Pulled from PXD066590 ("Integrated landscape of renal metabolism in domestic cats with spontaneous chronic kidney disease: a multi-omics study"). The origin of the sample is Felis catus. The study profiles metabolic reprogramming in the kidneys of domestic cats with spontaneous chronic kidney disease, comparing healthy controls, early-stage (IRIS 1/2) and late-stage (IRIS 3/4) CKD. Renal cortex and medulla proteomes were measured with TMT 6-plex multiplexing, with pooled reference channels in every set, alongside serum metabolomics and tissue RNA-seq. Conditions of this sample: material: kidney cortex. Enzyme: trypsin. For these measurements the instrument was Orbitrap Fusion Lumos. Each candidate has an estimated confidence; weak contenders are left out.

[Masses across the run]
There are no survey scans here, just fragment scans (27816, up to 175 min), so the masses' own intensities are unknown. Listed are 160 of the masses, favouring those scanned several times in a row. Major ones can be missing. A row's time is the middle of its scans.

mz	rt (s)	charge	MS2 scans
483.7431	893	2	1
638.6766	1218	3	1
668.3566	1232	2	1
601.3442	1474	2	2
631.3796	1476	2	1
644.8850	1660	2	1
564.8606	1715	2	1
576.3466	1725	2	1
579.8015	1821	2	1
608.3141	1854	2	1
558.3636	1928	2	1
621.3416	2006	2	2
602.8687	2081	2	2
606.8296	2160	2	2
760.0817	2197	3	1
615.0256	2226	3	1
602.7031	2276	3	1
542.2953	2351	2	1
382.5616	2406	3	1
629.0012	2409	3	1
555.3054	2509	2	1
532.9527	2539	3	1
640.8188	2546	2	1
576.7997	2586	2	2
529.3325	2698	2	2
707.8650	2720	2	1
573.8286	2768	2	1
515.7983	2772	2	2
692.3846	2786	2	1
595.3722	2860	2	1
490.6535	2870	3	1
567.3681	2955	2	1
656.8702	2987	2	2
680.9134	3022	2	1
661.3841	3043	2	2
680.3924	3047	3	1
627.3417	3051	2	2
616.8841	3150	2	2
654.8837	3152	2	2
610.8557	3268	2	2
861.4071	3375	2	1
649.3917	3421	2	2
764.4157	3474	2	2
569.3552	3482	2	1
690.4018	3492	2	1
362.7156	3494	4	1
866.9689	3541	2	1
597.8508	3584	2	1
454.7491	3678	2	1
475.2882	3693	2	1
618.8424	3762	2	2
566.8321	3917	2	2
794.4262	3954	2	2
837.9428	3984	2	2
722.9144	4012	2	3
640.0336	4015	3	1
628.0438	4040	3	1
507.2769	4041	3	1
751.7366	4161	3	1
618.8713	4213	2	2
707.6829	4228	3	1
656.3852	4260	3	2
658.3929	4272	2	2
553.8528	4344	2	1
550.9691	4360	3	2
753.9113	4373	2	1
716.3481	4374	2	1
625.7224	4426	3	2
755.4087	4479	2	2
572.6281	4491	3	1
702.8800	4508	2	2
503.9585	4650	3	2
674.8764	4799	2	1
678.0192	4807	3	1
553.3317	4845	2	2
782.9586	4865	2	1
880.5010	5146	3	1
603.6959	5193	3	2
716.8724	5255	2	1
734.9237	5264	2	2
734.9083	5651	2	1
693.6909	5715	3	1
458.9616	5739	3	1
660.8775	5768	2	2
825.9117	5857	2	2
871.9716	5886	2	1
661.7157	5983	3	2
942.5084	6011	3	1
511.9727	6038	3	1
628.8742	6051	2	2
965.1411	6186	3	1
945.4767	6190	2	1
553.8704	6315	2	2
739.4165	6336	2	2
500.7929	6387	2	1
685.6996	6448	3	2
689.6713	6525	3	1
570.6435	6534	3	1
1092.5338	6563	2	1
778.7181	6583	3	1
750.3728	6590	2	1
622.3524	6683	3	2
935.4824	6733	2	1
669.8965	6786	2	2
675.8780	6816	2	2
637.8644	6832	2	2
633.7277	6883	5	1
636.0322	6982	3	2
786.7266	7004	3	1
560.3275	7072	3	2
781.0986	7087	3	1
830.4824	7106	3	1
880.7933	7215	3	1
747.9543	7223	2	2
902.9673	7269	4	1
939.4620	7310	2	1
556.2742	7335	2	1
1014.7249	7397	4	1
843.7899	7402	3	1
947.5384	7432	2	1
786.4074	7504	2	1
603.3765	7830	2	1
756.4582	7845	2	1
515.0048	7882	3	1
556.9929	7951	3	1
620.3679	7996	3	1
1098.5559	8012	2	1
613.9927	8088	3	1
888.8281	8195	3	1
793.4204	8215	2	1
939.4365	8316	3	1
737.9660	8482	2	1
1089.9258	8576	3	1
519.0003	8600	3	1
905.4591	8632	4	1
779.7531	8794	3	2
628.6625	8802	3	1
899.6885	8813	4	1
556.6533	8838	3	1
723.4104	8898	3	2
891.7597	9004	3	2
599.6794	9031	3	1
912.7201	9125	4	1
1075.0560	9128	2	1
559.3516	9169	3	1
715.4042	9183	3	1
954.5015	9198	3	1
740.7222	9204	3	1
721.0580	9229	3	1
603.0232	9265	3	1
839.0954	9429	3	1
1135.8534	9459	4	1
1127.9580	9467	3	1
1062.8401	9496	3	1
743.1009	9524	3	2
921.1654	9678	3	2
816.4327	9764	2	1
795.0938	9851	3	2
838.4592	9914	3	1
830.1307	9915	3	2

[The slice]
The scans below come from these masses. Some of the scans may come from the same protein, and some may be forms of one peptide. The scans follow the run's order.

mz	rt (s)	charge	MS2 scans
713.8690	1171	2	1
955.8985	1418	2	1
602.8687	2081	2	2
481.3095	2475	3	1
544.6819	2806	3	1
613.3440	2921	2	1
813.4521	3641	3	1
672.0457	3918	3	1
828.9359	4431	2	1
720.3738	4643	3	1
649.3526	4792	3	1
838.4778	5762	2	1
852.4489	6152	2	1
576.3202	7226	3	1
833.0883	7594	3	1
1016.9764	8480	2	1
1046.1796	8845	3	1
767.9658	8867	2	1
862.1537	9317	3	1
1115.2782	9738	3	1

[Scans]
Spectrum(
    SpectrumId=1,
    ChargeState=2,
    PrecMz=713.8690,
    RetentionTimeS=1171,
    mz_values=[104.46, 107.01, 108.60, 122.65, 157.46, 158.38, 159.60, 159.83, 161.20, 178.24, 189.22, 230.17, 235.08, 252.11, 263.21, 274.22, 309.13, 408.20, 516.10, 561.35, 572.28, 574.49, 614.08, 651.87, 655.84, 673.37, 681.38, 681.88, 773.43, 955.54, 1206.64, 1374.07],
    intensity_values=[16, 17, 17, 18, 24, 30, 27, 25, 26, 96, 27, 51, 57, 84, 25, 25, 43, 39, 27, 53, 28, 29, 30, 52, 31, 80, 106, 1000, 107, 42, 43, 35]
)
Ions assigned: 561.35 [y3 +ANK(tmt)], 773.43 [y5 +PD], 252.11 [b2 +NH], 309.13 [b3 +G], 408.20 [b4 +V], 955.54 [y7-CH4SO], 235.08 [b2-NH3], 230.17 [whole tag]
Best match: NHGVVM(ox)PDANK(tmt) (prob. 99%)

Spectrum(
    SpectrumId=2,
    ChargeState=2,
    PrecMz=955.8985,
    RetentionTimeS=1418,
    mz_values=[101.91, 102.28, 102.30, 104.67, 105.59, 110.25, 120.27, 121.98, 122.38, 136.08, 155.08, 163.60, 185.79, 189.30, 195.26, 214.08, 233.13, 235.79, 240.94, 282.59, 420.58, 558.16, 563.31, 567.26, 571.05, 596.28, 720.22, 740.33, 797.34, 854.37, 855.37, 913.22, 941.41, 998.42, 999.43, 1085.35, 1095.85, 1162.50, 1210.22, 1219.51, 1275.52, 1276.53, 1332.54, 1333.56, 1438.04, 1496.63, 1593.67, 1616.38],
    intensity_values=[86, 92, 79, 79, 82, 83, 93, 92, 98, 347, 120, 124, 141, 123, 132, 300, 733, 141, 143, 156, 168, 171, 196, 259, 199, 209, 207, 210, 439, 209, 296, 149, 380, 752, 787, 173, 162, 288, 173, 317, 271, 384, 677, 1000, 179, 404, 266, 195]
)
Ions assigned: no assignments
Best match: none found

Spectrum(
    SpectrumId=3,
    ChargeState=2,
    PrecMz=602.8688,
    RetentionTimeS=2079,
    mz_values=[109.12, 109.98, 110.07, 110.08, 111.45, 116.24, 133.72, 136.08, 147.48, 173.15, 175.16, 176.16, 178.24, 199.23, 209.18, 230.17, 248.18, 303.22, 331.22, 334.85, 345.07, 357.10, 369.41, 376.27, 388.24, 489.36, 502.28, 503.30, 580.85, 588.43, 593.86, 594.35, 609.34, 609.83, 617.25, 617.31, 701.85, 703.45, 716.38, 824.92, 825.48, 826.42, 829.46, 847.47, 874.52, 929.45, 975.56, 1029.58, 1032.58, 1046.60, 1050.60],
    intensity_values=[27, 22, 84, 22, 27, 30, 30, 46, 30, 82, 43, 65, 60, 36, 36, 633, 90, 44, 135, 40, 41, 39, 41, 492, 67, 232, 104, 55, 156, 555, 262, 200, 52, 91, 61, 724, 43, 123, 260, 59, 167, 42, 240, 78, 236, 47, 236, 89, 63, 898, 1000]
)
Ions assigned: 376.27 [y1 +K(tmt)], 489.36 [y2 +L], 588.43 [y3 +V], 703.45 [y4 +D], 874.52 [y6 +GN], 331.22 [b1 +(tmt)-T], 388.24 [b2 +G], 502.28 [b3 +N], 617.31 [b4 +D], 716.38 [b5 +V], 829.46 [b6 +L], 303.22 [a1], 593.86 [precursor-H2O^2], 594.35 [precursor-NH3^2], 230.17 [whole tag]
Best match: (tmt)-TGNDVLK(tmt) (prob. 99%)

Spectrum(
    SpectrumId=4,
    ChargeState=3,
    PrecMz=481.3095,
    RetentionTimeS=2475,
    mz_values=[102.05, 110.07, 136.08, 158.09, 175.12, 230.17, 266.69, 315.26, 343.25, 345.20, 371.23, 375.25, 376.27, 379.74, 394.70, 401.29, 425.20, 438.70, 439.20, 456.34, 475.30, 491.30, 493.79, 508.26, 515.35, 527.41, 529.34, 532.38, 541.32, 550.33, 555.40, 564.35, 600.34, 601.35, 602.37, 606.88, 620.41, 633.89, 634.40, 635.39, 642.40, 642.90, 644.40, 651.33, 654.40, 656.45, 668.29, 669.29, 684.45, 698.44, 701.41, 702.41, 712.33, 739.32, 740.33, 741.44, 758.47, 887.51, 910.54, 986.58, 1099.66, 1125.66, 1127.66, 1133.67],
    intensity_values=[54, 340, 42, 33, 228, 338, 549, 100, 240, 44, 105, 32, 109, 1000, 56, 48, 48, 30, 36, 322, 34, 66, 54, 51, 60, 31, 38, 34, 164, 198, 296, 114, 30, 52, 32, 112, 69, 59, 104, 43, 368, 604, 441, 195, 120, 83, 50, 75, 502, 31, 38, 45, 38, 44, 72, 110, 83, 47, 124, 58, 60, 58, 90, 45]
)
Ions assigned: 376.27 [y1 +K(tmt)], 532.38 [y2 +R], 266.69 [y2^2], 758.47 [y4 +PE], 379.74 [y4^2], 986.58 [y6 +EV], 493.79 [y6^2], 1099.66 [y7 +I], 550.33 [y7^2], 343.25 [b1 +(tmt)-I], 456.34 [b2 +I], 684.45 [b4 +EV], 910.54 [b6 +PE], 515.35 [y2-NH3], 741.44 [y4-NH3], 371.23 [y4-NH3^2], 315.26 [a1], 656.45 [a4], 475.30 [precursor-H2O^3], 102.05 [E immonium], 230.17 [whole tag]
Best match: (tmt)-IIEVPERK(tmt) (prob. 65%) / (tmt)-IIVEPERK(tmt) (prob. 30%)

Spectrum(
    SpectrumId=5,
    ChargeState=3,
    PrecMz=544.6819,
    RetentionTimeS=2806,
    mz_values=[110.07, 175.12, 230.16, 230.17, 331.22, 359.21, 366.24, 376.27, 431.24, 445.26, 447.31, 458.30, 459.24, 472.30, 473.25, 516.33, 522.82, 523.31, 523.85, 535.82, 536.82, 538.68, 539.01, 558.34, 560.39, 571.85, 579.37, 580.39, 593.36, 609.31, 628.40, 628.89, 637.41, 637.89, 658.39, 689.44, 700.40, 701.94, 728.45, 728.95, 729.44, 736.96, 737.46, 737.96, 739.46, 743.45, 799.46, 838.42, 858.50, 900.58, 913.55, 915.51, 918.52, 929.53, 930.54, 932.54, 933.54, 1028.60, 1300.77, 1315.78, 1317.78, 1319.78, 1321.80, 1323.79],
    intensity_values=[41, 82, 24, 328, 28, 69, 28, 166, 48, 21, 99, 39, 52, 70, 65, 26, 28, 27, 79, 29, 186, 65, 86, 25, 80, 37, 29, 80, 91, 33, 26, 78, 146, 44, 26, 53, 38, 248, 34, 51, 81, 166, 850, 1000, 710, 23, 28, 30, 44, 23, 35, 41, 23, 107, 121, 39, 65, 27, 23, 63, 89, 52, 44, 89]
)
Ions assigned: 376.27 [y1 +K(tmt)], 447.31 [y2 +A], 560.39 [y3 +I], 689.44 [y4 +E], 523.85 [y5^2 +K(tmt)], 580.39 [y6^2 +L], 637.41 [y7^2 +N], 359.21 [b1 +(tmt)-E], 473.25 [b2 +N], 472.30 [b4^2 +LK(tmt)], 536.82 [b5^2 +E], 593.36 [b6^2 +I], 628.89 [b7^2 +A], 331.22 [a1], 445.26 [a2], 558.34 [a3], 538.68 [precursor-H2O^3], 539.01 [precursor-NH3^3], 230.17 [whole tag]
Best match: (tmt)-ENLK(tmt)EIAK(tmt) (prob. 99%)

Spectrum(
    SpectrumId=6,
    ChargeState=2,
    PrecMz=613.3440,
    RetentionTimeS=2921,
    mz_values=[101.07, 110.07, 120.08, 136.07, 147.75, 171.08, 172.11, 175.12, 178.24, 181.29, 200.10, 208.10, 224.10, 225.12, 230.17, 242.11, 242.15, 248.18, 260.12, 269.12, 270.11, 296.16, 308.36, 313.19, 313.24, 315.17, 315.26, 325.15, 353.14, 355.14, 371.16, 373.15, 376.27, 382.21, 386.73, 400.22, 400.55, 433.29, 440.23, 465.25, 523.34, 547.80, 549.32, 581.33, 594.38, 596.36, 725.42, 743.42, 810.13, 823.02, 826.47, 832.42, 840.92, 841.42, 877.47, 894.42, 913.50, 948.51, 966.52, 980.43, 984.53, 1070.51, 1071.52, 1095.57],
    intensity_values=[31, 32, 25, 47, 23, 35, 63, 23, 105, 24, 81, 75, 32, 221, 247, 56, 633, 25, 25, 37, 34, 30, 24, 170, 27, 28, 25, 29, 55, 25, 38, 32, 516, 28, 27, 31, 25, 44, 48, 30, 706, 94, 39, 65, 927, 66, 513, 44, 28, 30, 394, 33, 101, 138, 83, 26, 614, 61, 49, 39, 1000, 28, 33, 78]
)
Ions assigned: 376.27 [y1 +K(tmt)], 523.34 [y2 +F], 594.38 [y3 +A], 725.42 [y4 +M], 826.47 [y5 +T], 913.50 [y6 +S], 984.53 [y7 +A], 242.15 [b2 +IQ], 313.19 [b3 +A], 400.22 [b4 +S], 966.52 [y7-H2O], 1095.57 [y8-NH3], 547.80 [y8-H2O^2], 225.12 [b2-NH3], 296.16 [b3-NH3], 382.21 [b4-H2O], 172.11 [internal-QA-CO], 200.10 [internal-QA], 242.11 [internal-AST-H2O], 260.12 [internal-AST], 101.07 [Q immonium], 120.08 [F immonium], 230.17 [whole tag]
Best match: IQASTMAFK(tmt) (prob. 99%)

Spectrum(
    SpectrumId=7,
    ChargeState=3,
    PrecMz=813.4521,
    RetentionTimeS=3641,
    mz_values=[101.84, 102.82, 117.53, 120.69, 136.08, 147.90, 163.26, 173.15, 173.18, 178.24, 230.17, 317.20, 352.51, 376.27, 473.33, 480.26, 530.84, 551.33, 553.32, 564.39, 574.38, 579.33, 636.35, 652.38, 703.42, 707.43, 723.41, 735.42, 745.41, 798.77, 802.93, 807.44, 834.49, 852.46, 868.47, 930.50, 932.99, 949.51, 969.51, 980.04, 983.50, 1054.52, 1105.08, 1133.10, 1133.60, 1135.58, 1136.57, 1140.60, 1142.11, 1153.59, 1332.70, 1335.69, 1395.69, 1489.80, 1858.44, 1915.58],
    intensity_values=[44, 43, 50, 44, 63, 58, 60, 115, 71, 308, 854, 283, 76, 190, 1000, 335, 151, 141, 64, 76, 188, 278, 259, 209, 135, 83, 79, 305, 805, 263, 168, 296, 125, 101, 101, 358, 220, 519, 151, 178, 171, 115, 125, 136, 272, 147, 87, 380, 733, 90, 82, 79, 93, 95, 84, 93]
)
Ions assigned: 376.27 [y1 +K(tmt)], 473.33 [y2 +P], 574.38 [y3 +T], 703.42 [y4 +E], 530.84 [y5^2 +K(tmt)], 652.38 [y7^2 +NE], 1489.80 [y9 +GE], 745.41 [y9^2], 802.93 [y10^2 +D], 852.46 [y11^2 +V], 930.50 [y13^2 +GV], 980.04 [y14^2 +V], 317.20 [b1 +(tmt)-S], 480.26 [b2 +Y], 579.33 [b3 +V], 636.35 [b4 +G], 735.42 [b5 +V], 834.49 [b6 +V], 949.51 [b7 +D], 1135.58 [b9 +GE], 868.47 [b12^2 +NEK(tmt)], 932.99 [b13^2 +E], 983.50 [b14^2 +T], 551.33 [a3], 707.43 [a5], 807.44 [precursor-H2O^3], 136.08 [Y immonium], 230.17 [whole tag]
Best match: (tmt)-SYVGVVDGENEK(tmt)ETPK(tmt) (prob. 99%)

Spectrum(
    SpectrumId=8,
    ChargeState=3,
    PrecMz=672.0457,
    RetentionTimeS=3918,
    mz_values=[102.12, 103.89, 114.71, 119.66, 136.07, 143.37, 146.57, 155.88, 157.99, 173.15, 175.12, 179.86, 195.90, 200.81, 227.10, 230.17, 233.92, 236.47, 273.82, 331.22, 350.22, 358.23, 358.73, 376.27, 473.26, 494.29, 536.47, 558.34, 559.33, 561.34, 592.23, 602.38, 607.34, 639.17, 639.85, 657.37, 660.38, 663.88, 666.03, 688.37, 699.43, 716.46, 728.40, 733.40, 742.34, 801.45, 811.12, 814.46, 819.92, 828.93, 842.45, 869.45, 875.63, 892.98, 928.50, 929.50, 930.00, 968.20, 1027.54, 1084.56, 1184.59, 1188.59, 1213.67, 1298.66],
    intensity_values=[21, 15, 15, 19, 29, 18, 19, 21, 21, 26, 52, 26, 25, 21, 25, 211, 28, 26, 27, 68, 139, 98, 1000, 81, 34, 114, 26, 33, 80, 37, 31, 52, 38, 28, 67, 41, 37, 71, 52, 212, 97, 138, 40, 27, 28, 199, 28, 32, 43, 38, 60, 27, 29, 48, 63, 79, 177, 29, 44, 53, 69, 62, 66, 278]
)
Ions assigned: 376.27 [y1 +K(tmt)], 716.46 [y4 +PSR], 358.73 [y4^2], 494.29 [y7^2 +GVD], 1213.67 [y9 +PE], 607.34 [y9^2], 663.88 [y10^2 +L], 728.40 [y11^2 +E], 842.45 [y13^2 +VE], 331.22 [b1 +(tmt)-T], 559.33 [b3 +VE], 688.37 [b4 +E], 801.45 [b5 +L], 1027.54 [b7 +PE], 1084.56 [b8 +G], 1298.66 [b10 +VD], 819.92 [b13^2 +PSR], 602.38 [y3-NH3], 699.43 [y4-NH3], 350.22 [y4-NH3^2], 814.46 [y5-NH3], 660.38 [a4], 666.03 [precursor-H2O^3], 227.10 [internal-PE], 230.17 [whole tag]
Best match: (tmt)-TVEELPEGVDPSRK(tmt) (prob. 99%)

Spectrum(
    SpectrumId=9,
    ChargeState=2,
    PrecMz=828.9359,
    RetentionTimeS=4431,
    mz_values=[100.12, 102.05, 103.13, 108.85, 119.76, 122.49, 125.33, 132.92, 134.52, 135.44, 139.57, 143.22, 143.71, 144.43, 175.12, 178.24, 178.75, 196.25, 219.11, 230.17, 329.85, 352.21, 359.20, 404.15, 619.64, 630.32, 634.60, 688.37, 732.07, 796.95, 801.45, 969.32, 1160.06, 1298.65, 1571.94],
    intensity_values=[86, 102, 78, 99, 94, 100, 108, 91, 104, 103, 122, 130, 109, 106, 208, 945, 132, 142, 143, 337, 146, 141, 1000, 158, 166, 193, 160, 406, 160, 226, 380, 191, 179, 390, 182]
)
Compared with scan 8, this peptide measures about 357.26 Da lighter. The peaks in common include that scan's b4, b5 and b10. Moved by the same mass: that scan's y4 to 359.20 (y3 here).
Ions assigned: 175.12 [y1 +R], 359.20 [y3 +PS], 630.32 [y6 +GVD], 688.37 [b4], 801.45 [b5 +L], 1298.65 [b10], 230.17 [whole tag]
Best match: (tmt)-TVEELPEGVDPSR (prob. 90%)

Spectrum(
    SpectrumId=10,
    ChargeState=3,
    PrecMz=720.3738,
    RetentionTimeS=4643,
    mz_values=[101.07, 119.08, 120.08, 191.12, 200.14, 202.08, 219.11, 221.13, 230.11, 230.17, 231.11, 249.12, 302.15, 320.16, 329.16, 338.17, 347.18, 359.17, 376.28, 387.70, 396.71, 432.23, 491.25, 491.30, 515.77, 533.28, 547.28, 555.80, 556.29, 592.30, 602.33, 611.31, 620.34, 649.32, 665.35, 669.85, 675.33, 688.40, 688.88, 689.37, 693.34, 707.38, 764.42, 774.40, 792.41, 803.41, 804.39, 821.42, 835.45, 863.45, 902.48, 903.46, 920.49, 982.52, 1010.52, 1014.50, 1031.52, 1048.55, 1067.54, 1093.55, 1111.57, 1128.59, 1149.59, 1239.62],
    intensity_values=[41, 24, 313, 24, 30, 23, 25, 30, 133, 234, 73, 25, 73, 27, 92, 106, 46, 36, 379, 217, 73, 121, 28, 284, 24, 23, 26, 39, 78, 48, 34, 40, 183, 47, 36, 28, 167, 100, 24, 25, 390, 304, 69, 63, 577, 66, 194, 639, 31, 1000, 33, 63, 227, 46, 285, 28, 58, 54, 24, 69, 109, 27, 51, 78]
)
Ions assigned: 376.28 [y1 +K(tmt)], 491.30 [y2 +D], 620.34 [y3 +E], 707.38 [y4 +S], 821.42 [y5 +N], 920.49 [y6 +V], 1048.55 [y7 +Q], 1149.59 [y8 +T], 491.25 [b2 +(tmt)-TC(cam)], 592.30 [b3 +T], 693.34 [b4 +T], 792.41 [b5 +V], 863.45 [b6 +A], 1010.52 [b7 +F], 1111.57 [b8 +T], 1239.62 [b9 +Q], 602.33 [y3-H2O], 689.37 [y4-H2O], 803.41 [y5-H2O], 804.39 [y5-NH3], 902.48 [y6-H2O], 903.46 [y6-NH3], 1031.52 [y7-NH3], 515.77 [y7-H2O^2], 675.33 [b4-H2O], 774.40 [b5-H2O], 1093.55 [b8-H2O], 665.35 [a4], 764.42 [a5], 835.45 [a6], 982.52 [a7], 191.12 [internal-AF-CO], 202.08 [internal-NS], 219.11 [internal-AF], 221.13 [internal-FT-CO], 230.11 [internal-TQ], 231.11 [internal-FT-H2O], 249.12 [internal-FT], 302.15 [internal-AFT-H2O], 320.16 [internal-AFT], 101.07 [Q immonium], 120.08 [F immonium], 230.17 [whole tag]
Best match: (tmt)-TC(cam)TTVAFTQVNSEDK(tmt) (prob. 99%)

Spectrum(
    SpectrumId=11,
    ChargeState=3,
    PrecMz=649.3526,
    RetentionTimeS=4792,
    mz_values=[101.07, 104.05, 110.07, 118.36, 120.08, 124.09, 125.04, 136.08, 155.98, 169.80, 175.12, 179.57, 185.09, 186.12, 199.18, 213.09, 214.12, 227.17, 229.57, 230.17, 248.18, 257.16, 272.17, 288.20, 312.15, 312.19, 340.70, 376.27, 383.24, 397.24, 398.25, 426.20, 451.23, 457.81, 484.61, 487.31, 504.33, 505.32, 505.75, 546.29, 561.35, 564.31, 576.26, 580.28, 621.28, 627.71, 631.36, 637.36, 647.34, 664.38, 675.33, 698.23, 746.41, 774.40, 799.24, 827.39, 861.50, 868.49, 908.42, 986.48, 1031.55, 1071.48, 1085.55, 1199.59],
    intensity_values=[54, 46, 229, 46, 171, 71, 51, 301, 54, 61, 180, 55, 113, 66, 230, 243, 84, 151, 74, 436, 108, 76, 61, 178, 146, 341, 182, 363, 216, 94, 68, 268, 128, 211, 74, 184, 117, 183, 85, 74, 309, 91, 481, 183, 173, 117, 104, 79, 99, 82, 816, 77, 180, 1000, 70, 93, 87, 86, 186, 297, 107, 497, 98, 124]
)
Ions assigned: 376.27 [y1 +K(tmt)], 504.33 [y2 +Q], 561.35 [y3 +G], 861.50 [y6 +NVS], 576.26 [b3 +(tmt)-GC(cam)E], 675.33 [b4 +V], 774.40 [b5 +V], 986.48 [b7 +PD], 1085.55 [b8 +V], 1199.59 [b9 +N], 487.31 [y2-NH3], 631.36 [y4-NH3], 647.34 [a4], 746.41 [a5], 312.15 [internal-VPD], 426.20 [internal-PDVN], 101.07 [Q immonium], 230.17 [whole tag]
Best match: (tmt)-GC(cam)EVVPDVNVSGQK(tmt) (prob. 99%)

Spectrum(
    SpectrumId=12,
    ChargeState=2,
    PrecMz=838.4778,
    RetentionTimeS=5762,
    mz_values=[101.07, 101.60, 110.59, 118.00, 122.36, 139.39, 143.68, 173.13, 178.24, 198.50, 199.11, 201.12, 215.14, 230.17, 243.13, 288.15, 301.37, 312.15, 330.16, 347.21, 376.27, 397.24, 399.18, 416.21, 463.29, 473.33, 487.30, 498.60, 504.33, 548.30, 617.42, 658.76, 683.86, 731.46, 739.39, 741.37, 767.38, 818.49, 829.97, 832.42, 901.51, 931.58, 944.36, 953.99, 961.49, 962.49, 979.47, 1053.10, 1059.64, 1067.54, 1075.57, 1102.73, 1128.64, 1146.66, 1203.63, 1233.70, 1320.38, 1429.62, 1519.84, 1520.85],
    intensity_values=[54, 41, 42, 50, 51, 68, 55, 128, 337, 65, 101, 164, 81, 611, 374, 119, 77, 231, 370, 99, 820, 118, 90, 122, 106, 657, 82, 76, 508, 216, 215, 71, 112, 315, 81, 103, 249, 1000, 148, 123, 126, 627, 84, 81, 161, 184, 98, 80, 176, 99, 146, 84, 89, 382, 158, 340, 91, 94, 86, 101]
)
Ions assigned: 376.27 [y1 +K(tmt)], 473.33 [y2 +P], 1128.64 [y8], 548.30 [b3 +(tmt)-NFG], 961.49 [b7], 463.29 [a2], 829.97 [precursor-NH3^2], 101.07 [Q immonium], 230.17 [whole tag], 962.49 [b7 isotope]
Best match: (tmt)-NFGIGQDIQ(deam)PK(tmt) (prob. 75%) / (tmt)-NFGIGQ(deam)DIQPK(tmt) (prob. 5%)

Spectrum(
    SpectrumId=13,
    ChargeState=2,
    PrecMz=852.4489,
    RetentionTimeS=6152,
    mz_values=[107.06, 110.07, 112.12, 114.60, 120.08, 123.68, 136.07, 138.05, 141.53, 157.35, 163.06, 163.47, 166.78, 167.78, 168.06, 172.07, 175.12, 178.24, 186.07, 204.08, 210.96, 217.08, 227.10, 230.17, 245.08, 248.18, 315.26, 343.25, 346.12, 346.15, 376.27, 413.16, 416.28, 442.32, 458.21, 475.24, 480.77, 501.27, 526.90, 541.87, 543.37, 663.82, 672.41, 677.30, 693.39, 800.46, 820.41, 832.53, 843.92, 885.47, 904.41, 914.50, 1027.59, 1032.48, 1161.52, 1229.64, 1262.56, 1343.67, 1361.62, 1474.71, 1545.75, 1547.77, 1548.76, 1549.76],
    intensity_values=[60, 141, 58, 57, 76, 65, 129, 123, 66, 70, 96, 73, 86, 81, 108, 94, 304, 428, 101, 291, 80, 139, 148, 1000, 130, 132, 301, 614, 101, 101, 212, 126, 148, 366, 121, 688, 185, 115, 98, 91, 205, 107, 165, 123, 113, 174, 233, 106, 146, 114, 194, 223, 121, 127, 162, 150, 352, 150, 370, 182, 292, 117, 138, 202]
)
Ions assigned: 175.12 [y1 +R], 475.24 [y3 +NW], 677.30 [y5 +SD], 904.41 [y7 +NL], 1032.48 [y8 +Q], 1161.52 [y9 +E], 1262.56 [y10 +T], 1361.62 [y11 +V], 343.25 [b1 +(tmt)-L], 442.32 [b2 +V], 543.37 [b3 +T], 672.41 [b4 +E], 800.46 [b5 +Q], 914.50 [b6 +N], 1027.59 [b7 +L], 1229.64 [b9 +SD], 458.21 [y3-NH3], 315.26 [a1], 843.92 [precursor-NH3^2], 230.17 [whole tag]
Best match: (tmt)-LVTEQNLSDNWR (prob. 99%)

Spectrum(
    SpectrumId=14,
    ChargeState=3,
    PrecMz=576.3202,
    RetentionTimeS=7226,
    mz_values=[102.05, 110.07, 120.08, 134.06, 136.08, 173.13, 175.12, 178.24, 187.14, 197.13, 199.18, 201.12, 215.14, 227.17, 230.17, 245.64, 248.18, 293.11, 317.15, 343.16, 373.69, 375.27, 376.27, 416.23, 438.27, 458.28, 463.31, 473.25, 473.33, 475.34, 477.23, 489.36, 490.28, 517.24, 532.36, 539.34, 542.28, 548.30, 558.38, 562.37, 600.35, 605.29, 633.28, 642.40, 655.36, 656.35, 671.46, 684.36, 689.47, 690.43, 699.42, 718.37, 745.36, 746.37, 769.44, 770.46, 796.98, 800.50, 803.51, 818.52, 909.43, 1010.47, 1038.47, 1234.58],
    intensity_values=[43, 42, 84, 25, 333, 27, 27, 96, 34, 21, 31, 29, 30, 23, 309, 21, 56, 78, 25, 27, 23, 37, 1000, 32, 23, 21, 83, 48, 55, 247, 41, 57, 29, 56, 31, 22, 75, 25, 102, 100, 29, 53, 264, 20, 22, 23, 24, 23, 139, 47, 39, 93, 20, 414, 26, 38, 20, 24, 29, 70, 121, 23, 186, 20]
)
Ions assigned: 376.27 [y1 +K(tmt)], 475.34 [y2 +V], 689.47 [y4 +LT], 818.52 [y5 +E], 416.23 [b2 +(tmt)-DA], 473.25 [b3 +G], 633.28 [b4 +C(cam)], 746.37 [b5 +L], 909.43 [b6 +Y], 1038.47 [b7 +E], 558.38 [y3-H2O], 671.46 [y4-H2O], 800.50 [y5-H2O], 605.29 [a4], 718.37 [a5], 1010.47 [a7], 173.13 [internal-TV-CO], 187.14 [internal-LT-CO], 197.13 [internal-LT-H2O], 201.12 [internal-TV], 215.14 [internal-LT], 293.11 [internal-YE], 102.05 [E immonium], 136.08 [Y immonium], 230.17 [whole tag]
Best match: (tmt)-DAGC(cam)LYELTVK(tmt) (prob. 99%)

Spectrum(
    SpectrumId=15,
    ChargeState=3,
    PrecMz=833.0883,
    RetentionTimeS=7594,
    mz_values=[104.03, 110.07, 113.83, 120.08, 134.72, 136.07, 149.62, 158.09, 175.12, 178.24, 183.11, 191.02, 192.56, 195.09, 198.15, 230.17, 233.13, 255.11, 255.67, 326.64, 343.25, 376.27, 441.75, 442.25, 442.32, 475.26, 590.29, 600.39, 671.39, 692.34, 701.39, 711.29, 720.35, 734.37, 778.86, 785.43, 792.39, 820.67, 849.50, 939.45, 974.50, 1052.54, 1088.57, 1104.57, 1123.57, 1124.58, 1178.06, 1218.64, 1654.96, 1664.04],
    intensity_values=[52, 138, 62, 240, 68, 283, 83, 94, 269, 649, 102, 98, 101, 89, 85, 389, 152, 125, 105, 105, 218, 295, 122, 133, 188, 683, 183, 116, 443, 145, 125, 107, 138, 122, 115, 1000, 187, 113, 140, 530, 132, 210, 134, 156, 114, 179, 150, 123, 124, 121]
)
Ions assigned: 175.12 [y1 +R], 475.26 [y5], 590.29 [y6 +N(deam)], 792.39 [y8 +TT], 939.45 [y9 +F], 1052.54 [y10 +I], 1123.57 [y11 +A], 343.25 [b1 +(tmt)-I], 442.32 [b2 +V], 671.39 [b4 +ND], 785.43 [b5 +N], 158.09 [y1-NH3], 120.08 [F immonium], 136.07 [Y immonium], 230.17 [whole tag]
Best match: (tmt)-IVNDNPYGNGTAIFTTN(deam)GATAR (prob. 99%)

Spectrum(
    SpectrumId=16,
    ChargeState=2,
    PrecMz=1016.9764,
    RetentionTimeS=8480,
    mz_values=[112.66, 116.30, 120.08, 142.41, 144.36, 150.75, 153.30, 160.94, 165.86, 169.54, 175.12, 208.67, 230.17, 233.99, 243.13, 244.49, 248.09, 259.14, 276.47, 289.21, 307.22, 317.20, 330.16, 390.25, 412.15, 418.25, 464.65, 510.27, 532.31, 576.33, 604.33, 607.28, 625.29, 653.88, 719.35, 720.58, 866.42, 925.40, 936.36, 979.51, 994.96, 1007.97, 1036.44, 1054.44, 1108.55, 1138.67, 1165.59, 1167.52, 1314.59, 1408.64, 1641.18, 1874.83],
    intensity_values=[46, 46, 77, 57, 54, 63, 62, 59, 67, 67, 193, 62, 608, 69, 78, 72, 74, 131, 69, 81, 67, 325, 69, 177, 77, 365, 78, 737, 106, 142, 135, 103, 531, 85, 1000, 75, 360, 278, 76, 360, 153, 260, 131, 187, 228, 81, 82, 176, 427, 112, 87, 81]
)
Ions assigned: 175.12 [y1 +R], 510.27 [y4 +SFT], 625.29 [y5 +D], 925.40 [y9], 1054.44 [y10 +E], 1167.52 [y11 +I], 1314.59 [y12 +F], 317.20 [b1 +(tmt)-S], 418.25 [b2 +T], 604.33 [b3 +W], 719.35 [b4 +D], 866.42 [b5 +F], 979.51 [b6 +I], 1108.55 [b7 +E], 259.14 [y2-NH3], 607.28 [y5-H2O], 1036.44 [y10-H2O], 289.21 [a1], 390.25 [a2], 576.33 [a3], 1007.97 [precursor-H2O^2], 243.13 [internal-IE], 120.08 [F immonium], 230.17 [whole tag]
Best match: (tmt)-STWDFIEGGADDSFTR (prob. 99%)

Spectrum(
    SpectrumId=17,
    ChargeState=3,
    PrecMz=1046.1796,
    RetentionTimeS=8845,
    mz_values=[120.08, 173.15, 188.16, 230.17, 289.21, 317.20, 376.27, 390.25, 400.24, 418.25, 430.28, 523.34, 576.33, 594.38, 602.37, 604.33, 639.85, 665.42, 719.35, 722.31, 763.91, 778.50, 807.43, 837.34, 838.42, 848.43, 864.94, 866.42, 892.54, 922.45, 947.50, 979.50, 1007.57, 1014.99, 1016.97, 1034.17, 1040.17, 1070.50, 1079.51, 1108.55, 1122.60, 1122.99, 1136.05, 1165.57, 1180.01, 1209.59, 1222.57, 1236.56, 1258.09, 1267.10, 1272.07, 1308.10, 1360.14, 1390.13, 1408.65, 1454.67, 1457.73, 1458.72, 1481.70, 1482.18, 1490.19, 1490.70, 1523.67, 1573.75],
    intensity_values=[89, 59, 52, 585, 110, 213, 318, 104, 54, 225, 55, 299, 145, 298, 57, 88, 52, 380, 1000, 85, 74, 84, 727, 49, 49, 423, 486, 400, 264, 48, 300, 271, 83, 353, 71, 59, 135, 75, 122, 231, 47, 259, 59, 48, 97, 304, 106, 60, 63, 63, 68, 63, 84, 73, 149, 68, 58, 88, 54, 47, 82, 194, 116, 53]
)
Relative to scan 16, the neutral mass is about 1103.58 Da heavier. The peaks in common include that scan's b1, b2, b3, b4, b5, b6 and b7.
Ions assigned: 376.27 [y1 +K(tmt)], 523.34 [y2 +F], 594.38 [y3 +A], 665.42 [y4 +A], 778.50 [y5 +I], 892.54 [y6 +N], 1007.57 [y7 +D], 1122.60 [y8 +D], 639.85 [y9^2 +R], 763.91 [y11^2 +FT], 807.43 [y12^2 +S], 864.94 [y13^2 +D], 922.45 [y14^2 +D], 1014.99 [y17^2 +GGA], 1079.51 [y18^2 +E], 1136.05 [y19^2 +I], 1209.59 [y20^2 +F], 1267.10 [y21^2 +D], 1360.14 [y22^2 +W], 317.20 [b1 +(tmt)-S], 418.25 [b2 +T], 604.33 [b3 +W], 719.35 [b4 +D], 866.42 [b5 +F], 979.50 [b6 +I], 1108.55 [b7 +E], 1165.57 [b8 +G], 1408.65 [b11 +GAD], 1523.67 [b12 +D], 1122.99 [b18^2], 1180.01 [b19^2 +N], 1236.56 [b20^2 +I], 1272.07 [b21^2 +A], 1070.50 [y18-H2O^2], 1258.09 [y21-H2O^2], 400.24 [b2-H2O], 289.21 [a1], 390.25 [a2], 576.33 [a3], 838.42 [a5], 1040.17 [precursor-H2O^3], 120.08 [F immonium], 230.17 [whole tag]
Best match: (tmt)-STWDFIEGGADDSFTRDDNIAAFK(tmt) (prob. 99%)

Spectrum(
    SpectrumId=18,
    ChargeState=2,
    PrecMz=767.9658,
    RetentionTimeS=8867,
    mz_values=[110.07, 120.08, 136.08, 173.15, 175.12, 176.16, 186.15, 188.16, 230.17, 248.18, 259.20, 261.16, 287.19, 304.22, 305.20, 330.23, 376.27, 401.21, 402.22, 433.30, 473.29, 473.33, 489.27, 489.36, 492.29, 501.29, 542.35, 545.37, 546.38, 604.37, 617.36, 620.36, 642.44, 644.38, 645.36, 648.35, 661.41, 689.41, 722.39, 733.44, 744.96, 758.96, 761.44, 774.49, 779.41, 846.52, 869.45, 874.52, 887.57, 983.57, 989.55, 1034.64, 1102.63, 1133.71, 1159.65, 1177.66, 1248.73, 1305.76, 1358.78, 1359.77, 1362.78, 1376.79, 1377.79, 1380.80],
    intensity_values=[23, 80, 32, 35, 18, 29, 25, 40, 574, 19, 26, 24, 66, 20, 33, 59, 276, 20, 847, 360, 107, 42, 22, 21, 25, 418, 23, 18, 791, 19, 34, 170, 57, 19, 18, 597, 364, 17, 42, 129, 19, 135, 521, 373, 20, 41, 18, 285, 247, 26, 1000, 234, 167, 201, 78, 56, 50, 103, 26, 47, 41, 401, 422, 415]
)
Ions assigned: 376.27 [y1 +K(tmt)], 433.30 [y2 +G], 546.38 [y3 +L], 661.41 [y4 +D], 774.49 [y5 +L], 887.57 [y6 +L], 1034.64 [y7 +F], 1133.71 [y8 +V], 1248.73 [y9 +D], 287.19 [b1 +(tmt)-G], 402.22 [b2 +D], 501.29 [b3 +V], 648.35 [b4 +F], 761.44 [b5 +L], 874.52 [b6 +L], 989.55 [b7 +D], 1102.63 [b8 +L], 1159.65 [b9 +G], 644.38 [y4-NH3], 259.20 [a1], 473.29 [a3], 620.36 [a4], 733.44 [a5], 846.52 [a6], 758.96 [precursor-H2O^2], 261.16 [internal-FL], 489.27 [internal-FLLD], 120.08 [F immonium], 230.17 [whole tag]
Best match: (tmt)-GDVFLLDLGK(tmt) (prob. 99%)

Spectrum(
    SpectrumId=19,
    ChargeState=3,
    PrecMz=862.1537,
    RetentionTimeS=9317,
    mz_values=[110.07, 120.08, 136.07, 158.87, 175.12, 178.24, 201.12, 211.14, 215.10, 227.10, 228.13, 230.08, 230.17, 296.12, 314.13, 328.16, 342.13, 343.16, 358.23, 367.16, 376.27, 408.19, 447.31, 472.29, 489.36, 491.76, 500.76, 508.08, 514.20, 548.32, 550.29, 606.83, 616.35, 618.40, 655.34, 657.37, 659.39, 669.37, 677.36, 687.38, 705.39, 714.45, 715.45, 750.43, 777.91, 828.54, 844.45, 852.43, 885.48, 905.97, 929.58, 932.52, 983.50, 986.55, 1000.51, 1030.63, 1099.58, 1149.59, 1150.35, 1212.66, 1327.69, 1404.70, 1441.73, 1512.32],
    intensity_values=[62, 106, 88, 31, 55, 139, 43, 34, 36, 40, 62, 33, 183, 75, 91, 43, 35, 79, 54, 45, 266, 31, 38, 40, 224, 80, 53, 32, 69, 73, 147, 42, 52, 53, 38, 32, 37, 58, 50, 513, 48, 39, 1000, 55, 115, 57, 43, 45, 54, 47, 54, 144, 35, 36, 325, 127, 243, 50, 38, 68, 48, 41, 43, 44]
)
Ions assigned: 376.27 [y1 +K(tmt)], 489.36 [y2 +L], 618.40 [y3 +E], 715.45 [y4 +P], 358.23 [y4^2], 828.54 [y5 +I], 929.58 [y6 +T], 1030.63 [y7 +T], 472.29 [b2 +(tmt)-LE], 616.35 [b4 +GS], 687.38 [b5 +A], 885.48 [b7 +PT], 1000.51 [b8 +D], 1099.58 [b9 +V], 1212.66 [b10 +L], 1327.69 [b11 +D], 1441.73 [b12 +N], 669.37 [b5-H2O], 659.39 [a5], 211.14 [internal-IP], 215.10 [internal-DV], 227.10 [internal-PE], 228.13 [internal-NL], 230.08 [internal-DN], 296.12 [internal-PTD-H2O], 314.13 [internal-PTD], 343.16 [internal-LDN], 230.17 [whole tag]
Best match: (tmt)-LEGSAPTDVLDNLTTIPELK(tmt) (prob. 99%)

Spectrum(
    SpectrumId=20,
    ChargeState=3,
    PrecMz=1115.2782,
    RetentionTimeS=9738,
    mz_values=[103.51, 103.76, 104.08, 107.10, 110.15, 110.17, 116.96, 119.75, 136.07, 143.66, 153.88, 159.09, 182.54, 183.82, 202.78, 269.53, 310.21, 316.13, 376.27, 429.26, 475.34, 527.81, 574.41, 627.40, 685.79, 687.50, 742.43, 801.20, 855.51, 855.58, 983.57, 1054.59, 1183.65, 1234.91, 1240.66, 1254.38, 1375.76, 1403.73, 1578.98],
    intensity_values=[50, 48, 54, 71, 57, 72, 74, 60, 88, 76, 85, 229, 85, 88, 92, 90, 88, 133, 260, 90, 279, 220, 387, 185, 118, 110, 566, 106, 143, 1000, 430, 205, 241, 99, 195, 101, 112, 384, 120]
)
Ions assigned: 376.27 [y1 +K(tmt)], 475.34 [y2 +V], 574.41 [y3 +V], 687.50 [y4 +I], 855.58 [y6 +PA], 429.26 [b2 +(tmt)-AQ], 627.40 [b4 +VV], 742.43 [b5 +D], 855.51 [b6 +L], 983.57 [b7 +Q], 1183.65 [b9 +AE], 1240.66 [b10 +G], 1403.73 [b11 +Y], 316.13 [internal-WE], 136.07 [Y immonium], 159.09 [W immonium]
Best match: (tmt)-AQVVDLQAEGYWEELLDTAQPAIVVK(tmt) (prob. 99%)

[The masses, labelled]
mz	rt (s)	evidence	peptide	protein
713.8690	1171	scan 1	NHGVVM(ox)PDANK(tmt)	ALDH6A1
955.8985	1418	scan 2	unassigned	-
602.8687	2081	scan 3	(tmt)-TGNDVLK(tmt)	HAO2
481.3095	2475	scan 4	(tmt)-IIEVPERK(tmt) (uncertain)	V-type proton ATPase subunit D (A0ABI8AAC6), if the peptide is right
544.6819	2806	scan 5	(tmt)-ENLK(tmt)EIAK(tmt)	ALDH6A1
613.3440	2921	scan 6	IQASTMAFK(tmt)	TAGLN2
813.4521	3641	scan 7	(tmt)-SYVGVVDGENEK(tmt)ETPK(tmt)	VIL1
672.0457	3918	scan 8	(tmt)-TVEELPEGVDPSRK(tmt)	VIL1
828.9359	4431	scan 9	(tmt)-TVEELPEGVDPSR	VIL1
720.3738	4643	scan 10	(tmt)-TC(cam)TTVAFTQVNSEDK(tmt)	RPL7A
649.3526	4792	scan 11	(tmt)-GC(cam)EVVPDVNVSGQK(tmt)	FERMT3
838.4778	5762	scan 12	(tmt)-NFGIGQDIQ(deam)PK(tmt) (uncertain)	RPL7A, if the peptide is right
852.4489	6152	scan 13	(tmt)-LVTEQNLSDNWR	a variant or close relative of Low molecular weight phosphotyrosine protein phosphatase (A0ABI7VTE2)
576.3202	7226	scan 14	(tmt)-DAGC(cam)LYELTVK(tmt)	FBXO2
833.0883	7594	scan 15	(tmt)-IVNDNPYGNGTAIFTTN(deam)GATAR	ALDH6A1
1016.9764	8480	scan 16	(tmt)-STWDFIEGGADDSFTR	HAO2
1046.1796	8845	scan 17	(tmt)-STWDFIEGGADDSFTRDDNIAAFK(tmt)	HAO2
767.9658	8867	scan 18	(tmt)-GDVFLLDLGK(tmt)	VIL1
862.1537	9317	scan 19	(tmt)-LEGSAPTDVLDNLTTIPELK(tmt)	FERMT3
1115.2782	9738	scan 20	(tmt)-AQVVDLQAEGYWEELLDTAQPAIVVK(tmt)	FBXO2

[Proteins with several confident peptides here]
- Scans 1, 5 and 15: 3 peptides of methylmalonate-semialdehyde dehydrogenase (CoA acylating) (ALDH6A1, A0ABI8AAA9). These scans cover residues 149-156, 323-333 and 472-493 of its 570 residues.
- Scans 3, 16 and 17: 3 peptides of FMN hydroxy acid dehydrogenase domain-containing protein (HAO2, A0ABI8A0C7). These scans cover residues 43-66 and 307-313 of its 376 residues.
- Scans 7, 8, 9 and 18: 4 peptides of Villin-1 (VIL1, A0ABI7YPH3). These scans cover residues 163-172, 206-221 and 776-789 of its 827 residues.
- Scans 11 and 19: 2 peptides of PH domain-containing protein (FERMT3, A0ABI8AMF2). These scans cover residues 334-353 and 406-419 of its 667 residues.
- Scans 14 and 20: 2 peptides of F-box protein 2 (FBXO2, A0ABI8ALC5). These scans cover residues 220-245 and 253-263 of its 336 residues.